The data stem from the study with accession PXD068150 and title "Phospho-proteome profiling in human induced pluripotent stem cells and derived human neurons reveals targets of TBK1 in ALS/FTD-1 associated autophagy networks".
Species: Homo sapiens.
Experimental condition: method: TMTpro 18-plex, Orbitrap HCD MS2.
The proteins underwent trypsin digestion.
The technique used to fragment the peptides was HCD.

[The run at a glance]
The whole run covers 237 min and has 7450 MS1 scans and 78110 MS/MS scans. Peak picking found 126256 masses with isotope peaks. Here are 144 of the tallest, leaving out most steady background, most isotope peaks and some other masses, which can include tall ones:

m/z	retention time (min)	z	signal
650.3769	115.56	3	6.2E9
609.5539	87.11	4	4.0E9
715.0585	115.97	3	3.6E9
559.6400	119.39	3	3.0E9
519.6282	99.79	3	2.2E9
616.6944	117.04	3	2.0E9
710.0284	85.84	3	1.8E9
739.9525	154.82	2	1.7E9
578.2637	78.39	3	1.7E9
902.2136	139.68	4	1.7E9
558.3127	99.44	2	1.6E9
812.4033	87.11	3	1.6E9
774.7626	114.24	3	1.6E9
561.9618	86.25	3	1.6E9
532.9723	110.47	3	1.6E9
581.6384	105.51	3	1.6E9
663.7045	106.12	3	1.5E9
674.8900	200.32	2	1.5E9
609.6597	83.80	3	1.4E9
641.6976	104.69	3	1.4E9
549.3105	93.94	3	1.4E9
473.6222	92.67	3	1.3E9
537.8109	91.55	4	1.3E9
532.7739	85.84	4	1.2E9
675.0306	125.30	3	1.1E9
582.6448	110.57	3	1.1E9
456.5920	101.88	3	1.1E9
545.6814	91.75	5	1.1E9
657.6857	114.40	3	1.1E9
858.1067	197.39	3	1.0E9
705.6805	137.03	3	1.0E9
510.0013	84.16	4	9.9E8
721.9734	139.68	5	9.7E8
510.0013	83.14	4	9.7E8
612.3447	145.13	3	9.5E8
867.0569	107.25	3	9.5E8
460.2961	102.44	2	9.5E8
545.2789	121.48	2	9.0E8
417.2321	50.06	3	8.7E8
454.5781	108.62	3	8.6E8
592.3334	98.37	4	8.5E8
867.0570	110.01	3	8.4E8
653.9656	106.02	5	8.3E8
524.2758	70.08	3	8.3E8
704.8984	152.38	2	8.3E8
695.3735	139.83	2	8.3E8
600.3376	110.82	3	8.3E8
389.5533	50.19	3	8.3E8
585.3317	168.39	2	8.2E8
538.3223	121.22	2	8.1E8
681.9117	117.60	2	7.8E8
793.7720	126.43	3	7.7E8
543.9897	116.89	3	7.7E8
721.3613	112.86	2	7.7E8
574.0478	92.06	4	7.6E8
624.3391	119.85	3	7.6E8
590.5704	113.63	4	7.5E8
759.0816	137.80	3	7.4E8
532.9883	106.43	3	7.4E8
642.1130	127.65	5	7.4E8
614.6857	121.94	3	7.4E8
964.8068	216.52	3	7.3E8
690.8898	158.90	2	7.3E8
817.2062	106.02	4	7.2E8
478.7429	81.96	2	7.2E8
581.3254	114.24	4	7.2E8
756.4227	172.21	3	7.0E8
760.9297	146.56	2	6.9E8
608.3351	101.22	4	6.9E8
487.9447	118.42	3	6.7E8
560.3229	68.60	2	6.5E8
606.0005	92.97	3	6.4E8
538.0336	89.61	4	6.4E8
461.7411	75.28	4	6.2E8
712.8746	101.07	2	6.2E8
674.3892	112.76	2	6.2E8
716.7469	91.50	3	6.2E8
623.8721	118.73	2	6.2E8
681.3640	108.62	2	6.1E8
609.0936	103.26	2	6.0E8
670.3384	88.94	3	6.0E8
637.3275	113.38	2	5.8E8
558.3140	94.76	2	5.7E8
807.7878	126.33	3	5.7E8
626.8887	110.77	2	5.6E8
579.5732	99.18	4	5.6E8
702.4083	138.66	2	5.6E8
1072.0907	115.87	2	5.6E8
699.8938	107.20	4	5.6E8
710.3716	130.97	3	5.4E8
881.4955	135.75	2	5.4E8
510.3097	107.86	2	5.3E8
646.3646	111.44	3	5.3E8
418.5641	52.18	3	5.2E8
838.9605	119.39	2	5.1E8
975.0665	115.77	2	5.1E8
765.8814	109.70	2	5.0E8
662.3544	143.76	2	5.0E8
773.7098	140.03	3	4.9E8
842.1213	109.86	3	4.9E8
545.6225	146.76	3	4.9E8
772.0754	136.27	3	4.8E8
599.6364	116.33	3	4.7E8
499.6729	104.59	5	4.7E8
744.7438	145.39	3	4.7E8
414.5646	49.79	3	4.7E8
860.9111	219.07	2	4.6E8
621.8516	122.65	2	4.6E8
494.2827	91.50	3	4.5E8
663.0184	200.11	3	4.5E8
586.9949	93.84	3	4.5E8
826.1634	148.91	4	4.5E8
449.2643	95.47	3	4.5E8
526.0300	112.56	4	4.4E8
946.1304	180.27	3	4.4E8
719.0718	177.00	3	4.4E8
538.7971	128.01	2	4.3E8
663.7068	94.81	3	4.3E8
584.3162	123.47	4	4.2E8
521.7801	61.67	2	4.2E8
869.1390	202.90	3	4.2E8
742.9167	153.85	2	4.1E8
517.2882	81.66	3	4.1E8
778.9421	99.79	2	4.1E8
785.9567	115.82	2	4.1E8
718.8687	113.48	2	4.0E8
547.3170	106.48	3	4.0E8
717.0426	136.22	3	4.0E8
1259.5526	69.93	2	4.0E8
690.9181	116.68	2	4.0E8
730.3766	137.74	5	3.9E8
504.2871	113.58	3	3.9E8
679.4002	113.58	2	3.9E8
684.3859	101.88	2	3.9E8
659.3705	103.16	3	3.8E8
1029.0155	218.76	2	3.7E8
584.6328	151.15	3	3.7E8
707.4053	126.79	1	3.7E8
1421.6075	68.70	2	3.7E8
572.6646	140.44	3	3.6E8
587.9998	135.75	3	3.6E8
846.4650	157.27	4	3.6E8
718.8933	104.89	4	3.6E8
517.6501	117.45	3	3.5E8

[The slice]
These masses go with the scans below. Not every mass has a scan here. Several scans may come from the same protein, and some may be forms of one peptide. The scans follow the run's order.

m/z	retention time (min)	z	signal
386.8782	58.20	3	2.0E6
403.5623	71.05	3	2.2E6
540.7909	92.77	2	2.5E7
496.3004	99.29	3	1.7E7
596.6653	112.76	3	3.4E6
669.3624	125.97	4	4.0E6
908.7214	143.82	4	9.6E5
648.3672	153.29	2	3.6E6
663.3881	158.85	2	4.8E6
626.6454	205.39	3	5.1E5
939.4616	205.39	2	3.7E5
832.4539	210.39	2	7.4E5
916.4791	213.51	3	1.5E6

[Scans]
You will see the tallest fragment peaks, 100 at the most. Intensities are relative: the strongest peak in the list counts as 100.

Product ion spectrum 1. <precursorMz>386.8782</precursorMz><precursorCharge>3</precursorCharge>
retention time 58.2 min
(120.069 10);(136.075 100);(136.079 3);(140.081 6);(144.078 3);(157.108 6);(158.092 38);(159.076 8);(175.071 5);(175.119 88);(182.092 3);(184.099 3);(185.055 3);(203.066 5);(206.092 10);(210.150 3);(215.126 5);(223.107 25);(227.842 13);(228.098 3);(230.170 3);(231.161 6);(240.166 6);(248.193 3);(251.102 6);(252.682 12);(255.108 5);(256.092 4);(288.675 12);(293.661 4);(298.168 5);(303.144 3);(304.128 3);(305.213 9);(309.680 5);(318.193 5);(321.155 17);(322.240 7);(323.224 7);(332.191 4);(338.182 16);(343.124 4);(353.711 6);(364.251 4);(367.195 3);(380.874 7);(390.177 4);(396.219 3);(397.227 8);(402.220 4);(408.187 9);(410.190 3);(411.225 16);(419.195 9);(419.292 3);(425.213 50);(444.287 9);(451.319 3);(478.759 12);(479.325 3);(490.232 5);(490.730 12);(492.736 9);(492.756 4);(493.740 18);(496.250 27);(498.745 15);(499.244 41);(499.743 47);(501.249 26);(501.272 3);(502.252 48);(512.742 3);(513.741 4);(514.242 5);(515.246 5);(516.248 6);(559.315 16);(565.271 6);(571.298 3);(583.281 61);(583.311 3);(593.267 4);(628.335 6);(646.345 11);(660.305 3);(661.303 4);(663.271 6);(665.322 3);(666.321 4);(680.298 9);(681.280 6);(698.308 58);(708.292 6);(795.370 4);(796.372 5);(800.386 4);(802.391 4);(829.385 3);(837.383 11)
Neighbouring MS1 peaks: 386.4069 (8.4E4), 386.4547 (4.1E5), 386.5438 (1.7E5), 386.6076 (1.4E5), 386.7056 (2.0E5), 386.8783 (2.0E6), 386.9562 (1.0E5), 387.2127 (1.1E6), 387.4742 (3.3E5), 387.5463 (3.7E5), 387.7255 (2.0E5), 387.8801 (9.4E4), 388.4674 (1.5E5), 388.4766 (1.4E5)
Top hit: (+304.21)-RDSASYR
Confidence: 0.99
From: Probable ATP-dependent RNA helicase DDX17 (DDX17, Q92841)
What each peak is:
mz,ion
136.075,immonium Y
157.108,y1-H2O
158.092,y1-NH3
159.076,SA internal
175.071,DS-CO internal
175.119,y1
185.055,DS-H2O internal
203.066,DS internal
223.107,SY-CO internal
231.161,b1++
251.102,SY internal
288.675,b2++
305.213,whole tag
321.155,y2-NH3
332.191,b3++
338.182,y2
380.874,precursor-H2O+++
402.220,b5-H2O++
408.187,y3-NH3
411.225,b5++
425.213,y3
492.756,b6++
496.250,y4
559.315,b2-NH3
565.271,y5-H2O
583.281,y5
646.345,b3-NH3
680.298,y6-H2O
681.280,y6-NH3
698.308,y6

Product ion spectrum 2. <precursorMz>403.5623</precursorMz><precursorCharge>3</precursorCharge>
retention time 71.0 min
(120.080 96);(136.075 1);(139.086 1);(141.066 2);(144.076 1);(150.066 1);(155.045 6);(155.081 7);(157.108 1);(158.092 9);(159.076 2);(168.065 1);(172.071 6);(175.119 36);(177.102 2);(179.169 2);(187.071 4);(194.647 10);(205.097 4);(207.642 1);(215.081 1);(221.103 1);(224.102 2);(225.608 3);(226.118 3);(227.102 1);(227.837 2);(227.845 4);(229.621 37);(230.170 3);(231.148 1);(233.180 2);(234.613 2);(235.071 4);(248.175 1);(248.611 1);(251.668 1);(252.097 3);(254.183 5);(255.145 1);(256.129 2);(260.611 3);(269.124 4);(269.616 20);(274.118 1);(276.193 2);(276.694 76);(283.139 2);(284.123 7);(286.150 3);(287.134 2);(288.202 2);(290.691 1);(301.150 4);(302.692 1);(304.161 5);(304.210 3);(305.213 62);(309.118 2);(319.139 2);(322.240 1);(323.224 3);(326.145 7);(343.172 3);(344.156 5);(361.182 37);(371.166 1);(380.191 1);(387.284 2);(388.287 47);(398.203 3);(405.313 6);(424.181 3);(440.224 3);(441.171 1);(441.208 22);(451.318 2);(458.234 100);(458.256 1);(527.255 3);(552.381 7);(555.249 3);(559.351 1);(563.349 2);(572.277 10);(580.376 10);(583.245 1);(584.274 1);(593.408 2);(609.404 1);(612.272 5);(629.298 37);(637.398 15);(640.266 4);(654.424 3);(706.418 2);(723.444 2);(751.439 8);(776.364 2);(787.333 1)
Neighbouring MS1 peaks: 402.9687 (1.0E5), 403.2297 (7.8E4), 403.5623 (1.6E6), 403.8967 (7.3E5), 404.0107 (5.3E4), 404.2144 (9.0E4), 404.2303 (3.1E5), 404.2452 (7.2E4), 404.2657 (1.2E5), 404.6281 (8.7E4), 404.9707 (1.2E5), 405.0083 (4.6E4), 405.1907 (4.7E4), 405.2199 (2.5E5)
Top hit: K(+304.21)FGNPGER
Confidence: 0.75
Not ruled out: (+304.21)-KFGNPGER (0.20)
The peaks do not settle the modification site.
From: Probable ATP-dependent RNA helicase DDX17 (DDX17, Q92841)
What each peak is (best match):
mz,ion
120.080,immonium F
144.076,GN-CO internal
155.081,PG internal
157.108,y1-H2O
158.092,y1-NH3
159.076,GE-CO internal
172.071,GN internal
175.119,y1
177.102,FG-CO internal
187.071,GE internal
205.097,FG internal
229.621,y4++
269.124,GNP internal
284.123,PGE internal
286.150,y2-H2O
287.134,y2-NH3
290.691,b2++
304.161,y2
305.213,whole tag
319.139,FGN internal
326.145,GNPG internal
343.172,y3-H2O
344.156,y3-NH3
361.182,y3
405.313,a1
440.224,y4-H2O
441.208,y4-NH3
458.234,y4
552.381,a2
555.249,y5-NH3
563.349,b2-NH3
572.277,y5
580.376,b2
609.404,a3
612.272,y6-NH3
629.298,y6
637.398,b3
723.444,a4
751.439,b4
776.364,y7

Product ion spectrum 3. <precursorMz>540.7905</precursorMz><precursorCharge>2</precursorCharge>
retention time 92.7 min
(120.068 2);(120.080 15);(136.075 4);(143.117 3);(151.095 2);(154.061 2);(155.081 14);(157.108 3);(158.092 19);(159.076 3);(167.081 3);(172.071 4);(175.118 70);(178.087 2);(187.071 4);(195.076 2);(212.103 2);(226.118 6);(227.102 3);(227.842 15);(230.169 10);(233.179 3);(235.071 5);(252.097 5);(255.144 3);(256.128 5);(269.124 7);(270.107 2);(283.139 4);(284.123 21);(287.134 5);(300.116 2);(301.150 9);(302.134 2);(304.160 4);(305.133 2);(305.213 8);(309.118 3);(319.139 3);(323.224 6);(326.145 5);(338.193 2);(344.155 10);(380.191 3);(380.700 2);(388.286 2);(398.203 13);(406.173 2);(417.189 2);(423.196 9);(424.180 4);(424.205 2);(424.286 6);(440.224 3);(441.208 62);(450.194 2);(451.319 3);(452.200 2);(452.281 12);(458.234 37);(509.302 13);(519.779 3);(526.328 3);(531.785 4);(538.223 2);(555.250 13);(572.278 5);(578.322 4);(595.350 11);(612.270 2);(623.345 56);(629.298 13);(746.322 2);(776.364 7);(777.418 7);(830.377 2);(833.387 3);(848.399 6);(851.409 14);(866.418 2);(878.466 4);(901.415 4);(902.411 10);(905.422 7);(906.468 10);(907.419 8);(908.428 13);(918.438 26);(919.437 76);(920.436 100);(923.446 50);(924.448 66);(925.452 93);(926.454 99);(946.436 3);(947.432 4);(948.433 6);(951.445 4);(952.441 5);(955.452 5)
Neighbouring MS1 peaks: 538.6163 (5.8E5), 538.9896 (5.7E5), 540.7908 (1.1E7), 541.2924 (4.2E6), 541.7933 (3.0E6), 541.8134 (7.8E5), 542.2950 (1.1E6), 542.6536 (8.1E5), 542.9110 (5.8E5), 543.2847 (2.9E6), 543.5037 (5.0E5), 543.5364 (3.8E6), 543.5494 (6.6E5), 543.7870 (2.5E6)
Top hit: (+304.21)-FGNPGER
Confidence: 0.95
From: Probable ATP-dependent RNA helicase DDX17 (DDX17, Q92841)
What each peak is:
mz,ion
120.080,immonium F
157.108,y1-H2O
158.092,y1-NH3
175.118,y1
269.124,GNP internal
284.123,PGE internal
287.134,y2-NH3
304.160,y2
305.213,whole tag
326.145,GNPG internal
344.155,y3-NH3
424.286,a1
440.224,y4-H2O
441.208,y4-NH3
452.281,b1
458.234,y4
509.302,b2
531.785,precursor-H2O++
555.250,y5-NH3
572.278,y5
595.350,a3
612.270,y6-NH3
623.345,b3
629.298,y6
777.418,b5
878.466,a6
906.468,b6

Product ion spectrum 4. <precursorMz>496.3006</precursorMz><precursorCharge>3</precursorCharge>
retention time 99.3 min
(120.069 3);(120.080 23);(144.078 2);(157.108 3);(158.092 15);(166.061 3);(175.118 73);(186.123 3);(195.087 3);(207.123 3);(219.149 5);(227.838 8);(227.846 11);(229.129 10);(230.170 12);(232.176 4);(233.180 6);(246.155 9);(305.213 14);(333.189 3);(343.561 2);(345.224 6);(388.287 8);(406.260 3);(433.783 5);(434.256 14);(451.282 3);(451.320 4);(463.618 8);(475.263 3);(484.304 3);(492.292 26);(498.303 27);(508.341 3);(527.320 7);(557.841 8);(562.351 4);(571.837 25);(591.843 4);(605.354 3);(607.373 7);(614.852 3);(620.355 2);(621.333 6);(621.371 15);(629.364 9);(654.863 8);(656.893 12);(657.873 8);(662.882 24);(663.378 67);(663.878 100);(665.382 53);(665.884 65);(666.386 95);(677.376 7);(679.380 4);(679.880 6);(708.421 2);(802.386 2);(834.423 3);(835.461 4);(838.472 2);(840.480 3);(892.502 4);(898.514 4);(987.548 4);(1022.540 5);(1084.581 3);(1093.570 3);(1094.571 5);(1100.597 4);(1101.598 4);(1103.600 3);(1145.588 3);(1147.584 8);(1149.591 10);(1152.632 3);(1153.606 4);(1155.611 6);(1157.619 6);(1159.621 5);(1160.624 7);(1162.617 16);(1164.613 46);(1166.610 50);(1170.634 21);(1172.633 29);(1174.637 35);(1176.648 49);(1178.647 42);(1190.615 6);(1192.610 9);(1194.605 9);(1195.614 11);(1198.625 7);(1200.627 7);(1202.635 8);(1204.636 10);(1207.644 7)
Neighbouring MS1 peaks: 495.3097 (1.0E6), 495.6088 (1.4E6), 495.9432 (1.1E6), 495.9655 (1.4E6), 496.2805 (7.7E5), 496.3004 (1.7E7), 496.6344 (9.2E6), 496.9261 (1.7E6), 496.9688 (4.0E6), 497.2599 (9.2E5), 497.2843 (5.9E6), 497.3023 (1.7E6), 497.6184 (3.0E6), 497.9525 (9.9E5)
Top hit: (+304.21)-EK(+304.21)EFVAR
Confidence: 0.99
From: Syntaxin-7 (STX7, O15400)
What each peak is:
mz,ion
120.080,immonium F
157.108,y1-H2O
158.092,y1-NH3
175.118,y1
229.129,y2-NH3
246.155,y2
305.213,whole tag
345.224,y3
406.260,a1
433.783,b2++
434.256,b1
475.263,y4-NH3
492.292,y4
498.303,b3++
527.320,y6++
571.837,b4++
621.333,y5
621.371,b5++
656.893,b6++

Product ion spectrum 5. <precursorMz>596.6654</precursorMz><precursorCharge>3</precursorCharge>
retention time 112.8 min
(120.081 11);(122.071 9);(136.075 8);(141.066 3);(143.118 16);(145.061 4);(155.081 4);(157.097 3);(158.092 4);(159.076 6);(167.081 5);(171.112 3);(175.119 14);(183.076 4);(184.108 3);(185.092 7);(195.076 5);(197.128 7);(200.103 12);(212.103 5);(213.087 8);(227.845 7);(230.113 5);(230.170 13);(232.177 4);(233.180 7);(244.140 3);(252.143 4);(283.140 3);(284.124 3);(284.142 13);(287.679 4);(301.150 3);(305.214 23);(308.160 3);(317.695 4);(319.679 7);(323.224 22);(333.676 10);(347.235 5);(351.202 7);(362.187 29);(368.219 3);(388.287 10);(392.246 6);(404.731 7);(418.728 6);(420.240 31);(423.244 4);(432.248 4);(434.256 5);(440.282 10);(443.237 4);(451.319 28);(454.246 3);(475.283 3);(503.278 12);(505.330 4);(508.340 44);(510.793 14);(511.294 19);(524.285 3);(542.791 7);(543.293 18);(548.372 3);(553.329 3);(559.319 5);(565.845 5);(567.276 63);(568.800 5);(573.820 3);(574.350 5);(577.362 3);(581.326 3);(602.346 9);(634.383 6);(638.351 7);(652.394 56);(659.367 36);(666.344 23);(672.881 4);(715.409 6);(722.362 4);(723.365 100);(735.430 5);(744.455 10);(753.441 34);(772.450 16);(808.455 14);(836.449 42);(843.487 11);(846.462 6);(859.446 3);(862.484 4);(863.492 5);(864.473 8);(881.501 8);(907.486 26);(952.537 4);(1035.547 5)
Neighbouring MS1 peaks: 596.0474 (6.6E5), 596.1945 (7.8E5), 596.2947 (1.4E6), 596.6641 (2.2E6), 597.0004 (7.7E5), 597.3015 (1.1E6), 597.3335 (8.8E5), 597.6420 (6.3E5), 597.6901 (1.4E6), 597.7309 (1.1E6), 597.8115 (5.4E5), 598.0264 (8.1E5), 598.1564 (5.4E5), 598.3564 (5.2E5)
Top hit: (+304.21)-DM(+15.99)VGIAQTGSGK(+304.21)
Confidence: 0.99
From: Probable ATP-dependent RNA helicase DDX17 (DDX17, Q92841)
What each peak is:
mz,ion
141.066,TG-H2O internal
143.118,GI-CO internal
145.061,GS internal
157.097,VG internal
159.076,TG internal
171.112,GI internal
200.103,AQ internal
212.103,QT-H2O internal
230.113,QT internal
283.140,AQT-H2O internal
301.150,AQT internal
305.214,whole tag
317.695,y4-H2O++
368.219,y5-H2O++
392.246,a1
420.240,b1
432.248,y6-H2O++
451.319,y1
503.278,b2-CH4SO
508.340,y2
567.276,b2
577.362,y3-H2O
602.346,b3-CH4SO
634.383,y4-H2O
638.351,a3
652.394,y4
659.367,b4-CH4SO
666.344,b3
723.365,b4
735.430,y5-H2O
753.441,y5
772.450,b5-CH4SO
808.455,a5
836.449,b5
843.487,b6-CH4SO
863.492,y6-H2O
864.473,y6-NH3
881.501,y6
907.486,b6
952.537,y7
1035.547,b7

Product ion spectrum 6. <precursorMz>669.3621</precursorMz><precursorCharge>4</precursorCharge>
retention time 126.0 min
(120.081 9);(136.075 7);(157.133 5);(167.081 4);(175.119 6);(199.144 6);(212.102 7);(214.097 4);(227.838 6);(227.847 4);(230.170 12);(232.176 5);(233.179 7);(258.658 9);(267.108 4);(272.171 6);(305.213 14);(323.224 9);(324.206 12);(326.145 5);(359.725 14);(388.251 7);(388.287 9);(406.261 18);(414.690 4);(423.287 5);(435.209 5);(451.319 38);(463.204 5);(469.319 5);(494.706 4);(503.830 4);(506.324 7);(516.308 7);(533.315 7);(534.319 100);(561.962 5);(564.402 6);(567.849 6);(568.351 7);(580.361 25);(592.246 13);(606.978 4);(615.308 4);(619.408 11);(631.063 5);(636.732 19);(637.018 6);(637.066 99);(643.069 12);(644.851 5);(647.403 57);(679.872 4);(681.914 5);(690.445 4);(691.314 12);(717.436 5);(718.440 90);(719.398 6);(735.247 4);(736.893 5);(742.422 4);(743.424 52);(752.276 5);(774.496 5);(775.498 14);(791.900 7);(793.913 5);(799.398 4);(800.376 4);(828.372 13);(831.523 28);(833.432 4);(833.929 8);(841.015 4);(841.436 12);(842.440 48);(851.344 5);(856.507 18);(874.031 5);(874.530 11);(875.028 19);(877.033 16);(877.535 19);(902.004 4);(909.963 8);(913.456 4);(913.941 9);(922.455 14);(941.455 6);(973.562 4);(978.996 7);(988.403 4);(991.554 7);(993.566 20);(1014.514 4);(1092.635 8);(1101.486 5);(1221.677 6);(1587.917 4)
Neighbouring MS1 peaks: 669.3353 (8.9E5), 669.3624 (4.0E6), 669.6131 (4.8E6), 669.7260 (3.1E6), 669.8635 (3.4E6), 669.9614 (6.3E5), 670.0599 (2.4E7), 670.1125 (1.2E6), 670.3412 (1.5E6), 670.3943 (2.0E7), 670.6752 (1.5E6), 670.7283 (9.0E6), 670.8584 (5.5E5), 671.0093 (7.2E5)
Top hit: (+304.21)-TQIAIC(+57.02)PNNHEVHIYEK(+304.21)
Confidence: 0.99
From: Actin-related protein 2/3 complex subunit 1B (ARPC1B, O15143)
What each peak is:
mz,ion
136.075,immonium Y
212.102,PN internal
267.108,HE internal
305.213,whole tag
326.145,PNN internal
406.261,b1
451.319,y1
463.204,PNNH internal
506.324,a2
516.308,b2-H2O
534.319,b2
561.962,y11+++
580.361,y2
592.246,PNNHE internal
606.978,b13+++
615.308,y12+++
619.408,a3
647.403,b3
679.872,y8++
690.445,a4
691.314,PNNHEV internal
718.440,b4
736.893,y9++
743.424,y3
791.900,b11++
793.913,y10++
831.523,b5
833.432,y11-H2O++
833.929,y11-NH3++
841.436,b12++
842.440,y11++
856.507,y4
909.963,b13++
913.456,y12-H2O++
913.941,y12-NH3++
922.455,y12++
978.996,y13++
991.554,b6
993.566,y5
1014.514,y14++
1092.635,y6
1221.677,y7

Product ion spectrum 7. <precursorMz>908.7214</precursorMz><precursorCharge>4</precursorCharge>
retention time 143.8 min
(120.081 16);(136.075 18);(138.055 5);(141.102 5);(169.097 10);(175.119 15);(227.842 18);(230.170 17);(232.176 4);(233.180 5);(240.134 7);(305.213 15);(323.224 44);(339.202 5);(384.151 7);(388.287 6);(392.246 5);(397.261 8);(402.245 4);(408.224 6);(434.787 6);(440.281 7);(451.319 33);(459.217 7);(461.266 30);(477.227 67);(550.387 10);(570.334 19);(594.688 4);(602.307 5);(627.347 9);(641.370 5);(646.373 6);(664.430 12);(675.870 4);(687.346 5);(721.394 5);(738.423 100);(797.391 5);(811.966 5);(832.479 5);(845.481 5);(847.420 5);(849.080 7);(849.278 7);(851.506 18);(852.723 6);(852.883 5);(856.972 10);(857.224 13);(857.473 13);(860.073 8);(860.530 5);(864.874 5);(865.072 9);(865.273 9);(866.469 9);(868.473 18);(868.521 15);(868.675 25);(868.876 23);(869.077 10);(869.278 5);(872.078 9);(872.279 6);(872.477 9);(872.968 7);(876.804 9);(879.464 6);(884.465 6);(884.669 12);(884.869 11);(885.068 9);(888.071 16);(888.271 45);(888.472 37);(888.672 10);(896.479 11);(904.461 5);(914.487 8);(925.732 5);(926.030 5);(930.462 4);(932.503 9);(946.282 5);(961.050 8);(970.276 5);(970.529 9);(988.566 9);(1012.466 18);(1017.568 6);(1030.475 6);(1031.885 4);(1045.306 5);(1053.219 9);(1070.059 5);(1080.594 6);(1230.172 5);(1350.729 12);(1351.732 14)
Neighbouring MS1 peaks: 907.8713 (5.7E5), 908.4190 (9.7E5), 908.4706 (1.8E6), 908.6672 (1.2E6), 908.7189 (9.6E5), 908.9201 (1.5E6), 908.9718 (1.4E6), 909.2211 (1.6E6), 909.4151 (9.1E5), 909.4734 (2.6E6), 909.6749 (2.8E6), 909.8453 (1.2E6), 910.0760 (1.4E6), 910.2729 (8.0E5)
Top hit: no confident match

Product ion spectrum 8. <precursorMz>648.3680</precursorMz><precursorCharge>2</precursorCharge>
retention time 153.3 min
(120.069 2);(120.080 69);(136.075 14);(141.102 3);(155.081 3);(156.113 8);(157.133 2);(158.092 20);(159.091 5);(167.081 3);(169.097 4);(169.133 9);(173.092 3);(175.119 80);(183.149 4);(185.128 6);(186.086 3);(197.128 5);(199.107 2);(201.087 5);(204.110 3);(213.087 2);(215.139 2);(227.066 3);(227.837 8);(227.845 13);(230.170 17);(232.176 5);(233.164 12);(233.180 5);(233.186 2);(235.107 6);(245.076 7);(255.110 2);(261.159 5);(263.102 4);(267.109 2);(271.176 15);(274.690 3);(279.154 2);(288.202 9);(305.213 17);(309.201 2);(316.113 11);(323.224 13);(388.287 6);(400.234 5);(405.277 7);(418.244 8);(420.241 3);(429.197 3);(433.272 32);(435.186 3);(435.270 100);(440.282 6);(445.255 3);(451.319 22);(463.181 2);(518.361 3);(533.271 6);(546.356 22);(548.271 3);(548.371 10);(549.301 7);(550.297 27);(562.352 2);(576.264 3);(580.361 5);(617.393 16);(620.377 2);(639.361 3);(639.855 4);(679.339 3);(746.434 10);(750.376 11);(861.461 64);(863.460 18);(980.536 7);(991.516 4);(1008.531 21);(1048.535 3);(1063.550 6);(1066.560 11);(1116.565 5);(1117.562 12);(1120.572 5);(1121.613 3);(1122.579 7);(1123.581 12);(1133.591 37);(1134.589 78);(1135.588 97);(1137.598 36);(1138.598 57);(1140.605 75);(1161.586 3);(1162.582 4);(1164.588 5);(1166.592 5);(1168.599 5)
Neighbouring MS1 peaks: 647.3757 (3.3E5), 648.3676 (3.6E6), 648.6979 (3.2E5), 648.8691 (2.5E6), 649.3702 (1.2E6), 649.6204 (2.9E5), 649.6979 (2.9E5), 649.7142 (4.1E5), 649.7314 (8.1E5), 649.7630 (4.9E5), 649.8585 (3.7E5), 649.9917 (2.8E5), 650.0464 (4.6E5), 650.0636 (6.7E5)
Top hit: (+304.21)-QLAEDFLR
Confidence: 0.99
From: Probable ATP-dependent RNA helicase DDX17 (DDX17, Q92841)
What each peak is:
mz,ion
120.080,immonium F
157.133,LA-CO internal
158.092,y1-NH3
173.092,AE-CO internal
175.119,y1
185.128,LA internal
201.087,AE internal
227.066,ED-H2O internal
233.164,FL-CO internal
235.107,DF-CO internal
245.076,ED internal
261.159,FL internal
263.102,DF internal
271.176,y2-NH3
288.202,y2
305.213,whole tag
316.113,AED internal
405.277,a1
418.244,y3-NH3
429.197,LAED internal
433.272,b1
435.270,y3
463.181,AEDF internal
518.361,a2
533.271,y4-NH3
546.356,b2
550.297,y4
617.393,b3
639.361,precursor-H2O++
639.855,precursor-NH3++
679.339,y5
746.434,b4
750.376,y6
861.461,b5
863.460,y7
980.536,a6
1008.531,b6
1121.613,b7

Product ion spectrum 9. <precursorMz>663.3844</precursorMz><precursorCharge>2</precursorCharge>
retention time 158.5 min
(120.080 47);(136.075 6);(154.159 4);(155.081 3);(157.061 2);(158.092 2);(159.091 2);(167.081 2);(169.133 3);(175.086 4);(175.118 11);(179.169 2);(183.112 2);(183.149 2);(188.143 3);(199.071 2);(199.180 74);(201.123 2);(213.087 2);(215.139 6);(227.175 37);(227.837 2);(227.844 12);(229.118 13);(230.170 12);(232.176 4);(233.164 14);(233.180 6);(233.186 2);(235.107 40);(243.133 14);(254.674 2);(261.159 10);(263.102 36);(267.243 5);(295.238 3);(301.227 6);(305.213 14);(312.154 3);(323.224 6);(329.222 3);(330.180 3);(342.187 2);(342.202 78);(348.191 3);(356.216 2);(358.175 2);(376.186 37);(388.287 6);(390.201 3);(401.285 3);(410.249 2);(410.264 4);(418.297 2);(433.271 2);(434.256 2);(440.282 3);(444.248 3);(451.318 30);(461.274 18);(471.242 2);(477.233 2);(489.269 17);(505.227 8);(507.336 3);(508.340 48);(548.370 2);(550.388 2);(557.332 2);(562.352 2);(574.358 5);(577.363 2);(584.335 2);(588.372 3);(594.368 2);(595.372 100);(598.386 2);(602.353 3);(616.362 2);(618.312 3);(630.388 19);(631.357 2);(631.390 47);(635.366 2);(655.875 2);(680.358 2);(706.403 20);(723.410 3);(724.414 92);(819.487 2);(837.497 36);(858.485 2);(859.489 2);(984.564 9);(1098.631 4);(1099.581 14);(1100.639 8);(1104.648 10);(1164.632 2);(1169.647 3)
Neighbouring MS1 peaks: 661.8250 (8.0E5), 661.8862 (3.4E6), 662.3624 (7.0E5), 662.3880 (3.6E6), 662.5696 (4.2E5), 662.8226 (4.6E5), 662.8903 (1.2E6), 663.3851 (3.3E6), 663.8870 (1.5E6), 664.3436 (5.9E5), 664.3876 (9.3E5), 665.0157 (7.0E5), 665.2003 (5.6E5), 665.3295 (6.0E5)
Top hit: LIDFLESGK(+304.21)
Confidence: 0.99
From: Probable ATP-dependent RNA helicase DDX17 (DDX17, Q92841)
What each peak is:
mz,ion
120.080,immonium F
199.180,a2
201.123,ID-CO internal
215.139,LE-CO internal
227.175,b2
229.118,ID internal
233.164,FL-CO internal
235.107,DF-CO internal
243.133,LE internal
261.159,FL internal
263.102,DF internal
305.213,whole tag
342.202,b3
376.186,IDF internal
390.201,FLE internal
410.249,y5-H2O++
451.318,y1
461.274,a4
477.233,FLES internal
489.269,b4
505.227,DFLE internal
508.340,y2
574.358,a5
577.363,y3-H2O
595.372,y3
602.353,b5
706.403,y4-H2O
724.414,y4
819.487,y5-H2O
837.497,y5
984.564,y6

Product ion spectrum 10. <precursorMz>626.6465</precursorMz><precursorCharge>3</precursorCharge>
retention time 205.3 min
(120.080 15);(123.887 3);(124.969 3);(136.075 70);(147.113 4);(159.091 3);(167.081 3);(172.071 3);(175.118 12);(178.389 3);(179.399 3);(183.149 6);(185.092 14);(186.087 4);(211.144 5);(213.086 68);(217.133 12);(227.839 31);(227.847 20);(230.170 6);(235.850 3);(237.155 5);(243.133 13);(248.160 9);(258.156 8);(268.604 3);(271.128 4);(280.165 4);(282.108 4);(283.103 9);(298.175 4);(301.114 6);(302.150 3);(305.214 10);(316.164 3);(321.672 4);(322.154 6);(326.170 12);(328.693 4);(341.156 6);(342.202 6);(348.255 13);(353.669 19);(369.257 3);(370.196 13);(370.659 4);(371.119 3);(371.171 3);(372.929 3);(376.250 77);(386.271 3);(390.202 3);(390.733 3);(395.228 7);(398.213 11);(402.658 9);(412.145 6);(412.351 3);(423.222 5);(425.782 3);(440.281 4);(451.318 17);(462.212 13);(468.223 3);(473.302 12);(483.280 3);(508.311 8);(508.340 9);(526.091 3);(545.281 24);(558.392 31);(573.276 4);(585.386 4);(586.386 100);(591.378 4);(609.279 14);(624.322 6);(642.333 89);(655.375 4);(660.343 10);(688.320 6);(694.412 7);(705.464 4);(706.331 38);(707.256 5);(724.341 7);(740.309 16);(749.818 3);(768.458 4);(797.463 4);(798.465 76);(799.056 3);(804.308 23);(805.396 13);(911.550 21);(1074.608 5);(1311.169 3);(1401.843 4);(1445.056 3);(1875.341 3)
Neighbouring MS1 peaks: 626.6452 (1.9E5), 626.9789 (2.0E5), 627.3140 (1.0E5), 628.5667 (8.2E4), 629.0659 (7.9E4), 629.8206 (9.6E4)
Top hit: (+304.21)-APLPDLYPFGT(+79.97)M(+15.99)R
Confidence: 0.99
From: Probable ATP-dependent RNA helicase DDX17 (DDX17, Q92841)
What each peak is:
mz,ion
120.080,immonium F
136.075,immonium Y
175.118,y1
183.149,PL-CO internal
185.092,PD-CO internal
211.144,PL internal
213.086,PD internal
258.156,y2-CH4SO
302.150,PFG internal
305.214,whole tag
322.154,y2
326.170,LPD internal
348.255,a1
353.669,y6-H3PO4++
370.659,y6-CH4SO++
376.250,b1
402.658,y6++
423.222,PLPD internal
462.212,y4-H3PO4
473.302,b2
558.392,a3
586.386,b3
609.279,y5-H3PO4
706.331,y6-H3PO4
707.256,y5
740.309,y6-CH4SO
798.465,b5
804.308,y6
911.550,b6
1074.608,b7

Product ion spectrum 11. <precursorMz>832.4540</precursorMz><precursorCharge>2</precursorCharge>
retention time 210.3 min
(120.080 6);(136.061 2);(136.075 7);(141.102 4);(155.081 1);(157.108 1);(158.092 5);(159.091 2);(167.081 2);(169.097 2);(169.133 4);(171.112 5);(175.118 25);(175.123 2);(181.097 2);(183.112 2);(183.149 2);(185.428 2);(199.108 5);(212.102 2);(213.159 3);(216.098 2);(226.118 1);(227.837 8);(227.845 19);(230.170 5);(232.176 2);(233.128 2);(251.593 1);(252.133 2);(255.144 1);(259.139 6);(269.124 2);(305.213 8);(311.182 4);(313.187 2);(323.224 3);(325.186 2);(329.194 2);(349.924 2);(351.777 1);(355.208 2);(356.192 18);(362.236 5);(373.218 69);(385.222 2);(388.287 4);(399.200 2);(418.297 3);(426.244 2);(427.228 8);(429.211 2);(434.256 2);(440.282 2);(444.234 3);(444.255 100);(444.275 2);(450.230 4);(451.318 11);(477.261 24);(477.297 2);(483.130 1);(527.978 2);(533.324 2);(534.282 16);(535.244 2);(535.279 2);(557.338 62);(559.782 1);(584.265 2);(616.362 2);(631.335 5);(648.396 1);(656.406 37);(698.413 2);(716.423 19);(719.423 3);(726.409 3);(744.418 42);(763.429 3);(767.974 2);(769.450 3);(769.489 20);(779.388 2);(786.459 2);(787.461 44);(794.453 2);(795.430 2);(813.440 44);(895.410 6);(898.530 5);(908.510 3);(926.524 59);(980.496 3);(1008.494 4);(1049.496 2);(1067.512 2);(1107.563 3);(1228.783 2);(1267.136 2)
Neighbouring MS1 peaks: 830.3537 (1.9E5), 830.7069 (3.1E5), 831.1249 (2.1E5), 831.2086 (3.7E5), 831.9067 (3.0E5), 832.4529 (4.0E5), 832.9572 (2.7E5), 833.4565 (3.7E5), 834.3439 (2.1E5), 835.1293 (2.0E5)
Top hit: (+304.21)-GDGPIC(+47.98)LVLAPTR
Confidence: 0.90
From: Probable ATP-dependent RNA helicase DDX17 (DDX17, Q92841) (or a close relative)
What each peak is:
mz,ion
141.102,AP-CO internal
155.081,GP internal
157.108,y1-H2O
158.092,y1-NH3
169.097,AP internal
171.112,PT-CO internal
175.118,y1
181.097,PT-H2O internal
199.108,PT internal
213.159,LV internal
259.139,y2-NH3
305.213,whole tag
355.208,y3-H2O
356.192,y3-NH3
362.236,b1
373.218,y3
426.244,y4-H2O
427.228,y4-NH3
444.255,y4
477.261,b2
534.282,b3
557.338,y5
631.335,b4
656.406,y6
716.423,a5
726.409,b5-H2O
744.418,b5
769.489,y7
895.410,b6
980.496,a7
1008.494,b7
1107.563,b8

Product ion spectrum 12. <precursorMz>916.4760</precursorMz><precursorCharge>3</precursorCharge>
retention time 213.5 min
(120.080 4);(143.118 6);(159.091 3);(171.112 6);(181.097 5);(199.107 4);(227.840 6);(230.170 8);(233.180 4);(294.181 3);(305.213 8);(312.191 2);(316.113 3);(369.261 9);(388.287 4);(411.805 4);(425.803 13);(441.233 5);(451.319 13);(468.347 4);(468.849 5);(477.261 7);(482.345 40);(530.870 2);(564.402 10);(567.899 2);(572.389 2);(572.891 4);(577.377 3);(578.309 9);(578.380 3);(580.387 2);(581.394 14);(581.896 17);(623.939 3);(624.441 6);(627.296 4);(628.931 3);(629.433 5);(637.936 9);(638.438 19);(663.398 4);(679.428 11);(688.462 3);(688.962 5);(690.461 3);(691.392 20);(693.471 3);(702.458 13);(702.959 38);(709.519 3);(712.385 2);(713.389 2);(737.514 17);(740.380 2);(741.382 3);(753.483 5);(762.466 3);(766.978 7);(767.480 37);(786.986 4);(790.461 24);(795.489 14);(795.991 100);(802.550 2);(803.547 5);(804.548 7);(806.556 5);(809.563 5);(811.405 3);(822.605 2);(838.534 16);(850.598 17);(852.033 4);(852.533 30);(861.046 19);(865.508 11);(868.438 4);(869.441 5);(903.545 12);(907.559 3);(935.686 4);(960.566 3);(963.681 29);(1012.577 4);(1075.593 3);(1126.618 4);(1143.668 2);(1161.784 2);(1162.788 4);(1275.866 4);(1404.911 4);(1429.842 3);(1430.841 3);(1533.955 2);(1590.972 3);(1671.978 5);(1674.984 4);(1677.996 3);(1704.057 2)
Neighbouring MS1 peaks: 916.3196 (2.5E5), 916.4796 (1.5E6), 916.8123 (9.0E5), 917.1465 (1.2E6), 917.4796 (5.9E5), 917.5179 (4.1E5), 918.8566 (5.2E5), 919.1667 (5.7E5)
Top hit: (+304.21)-GDTLVLGDM(+15.99)DGNLNFWDLK(+304.21)
Confidence: 0.99
From: WD repeat-containing protein 11 (WDR11, Q9BZH6)
What each peak is:
mz,ion
120.080,immonium F
159.091,immonium W
305.213,whole tag
451.319,y1
477.261,b2
564.402,y2
578.309,b3
663.398,a4
679.428,y3
691.392,b4
762.466,a5
790.461,b5
865.508,y4
903.545,b6
960.566,b7
1012.577,y5
1075.593,b8
1126.618,y6

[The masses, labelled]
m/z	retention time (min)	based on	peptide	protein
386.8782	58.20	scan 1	(+304.21)-RDSASYR	DDX17
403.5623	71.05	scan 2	K(+304.21)FGNPGER (site uncertain)	DDX17
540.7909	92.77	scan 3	(+304.21)-FGNPGER	DDX17
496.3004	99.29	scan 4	(+304.21)-EK(+304.21)EFVAR	STX7
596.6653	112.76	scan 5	(+304.21)-DM(+15.99)VGIAQTGSGK(+304.21)	DDX17
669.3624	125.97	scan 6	(+304.21)-TQIAIC(+57.02)PNNHEVHIYEK(+304.21)	ARPC1B
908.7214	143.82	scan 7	not assigned	-
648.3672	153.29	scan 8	(+304.21)-QLAEDFLR	DDX17
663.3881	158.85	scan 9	LIDFLESGK(+304.21)	DDX17
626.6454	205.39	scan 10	(+304.21)-APLPDLYPFGT(+79.97)M(+15.99)R	DDX17
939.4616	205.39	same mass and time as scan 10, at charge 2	(+304.21)-APLPDLYPFGT(+79.97)M(+15.99)R	DDX17
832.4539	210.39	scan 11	(+304.21)-GDGPIC(+47.98)LVLAPTR	DDX17 (or a close relative)
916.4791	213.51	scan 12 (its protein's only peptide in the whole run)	(+304.21)-GDTLVLGDM(+15.99)DGNLNFWDLK(+304.21)	WDR11 (rests on one peptide)

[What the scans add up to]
- Scans 1, 2, 3, 5, 8, 9, 10 and 11: 8 peptides of Probable ATP-dependent RNA helicase DDX17 (DDX17, Q92841). These scans cover residues 69-81, 109-116, 210-221, 242-254, 305-313, 365-372 and 597-603 of its 729 residues. 1 of the peptides could also come from a close relative.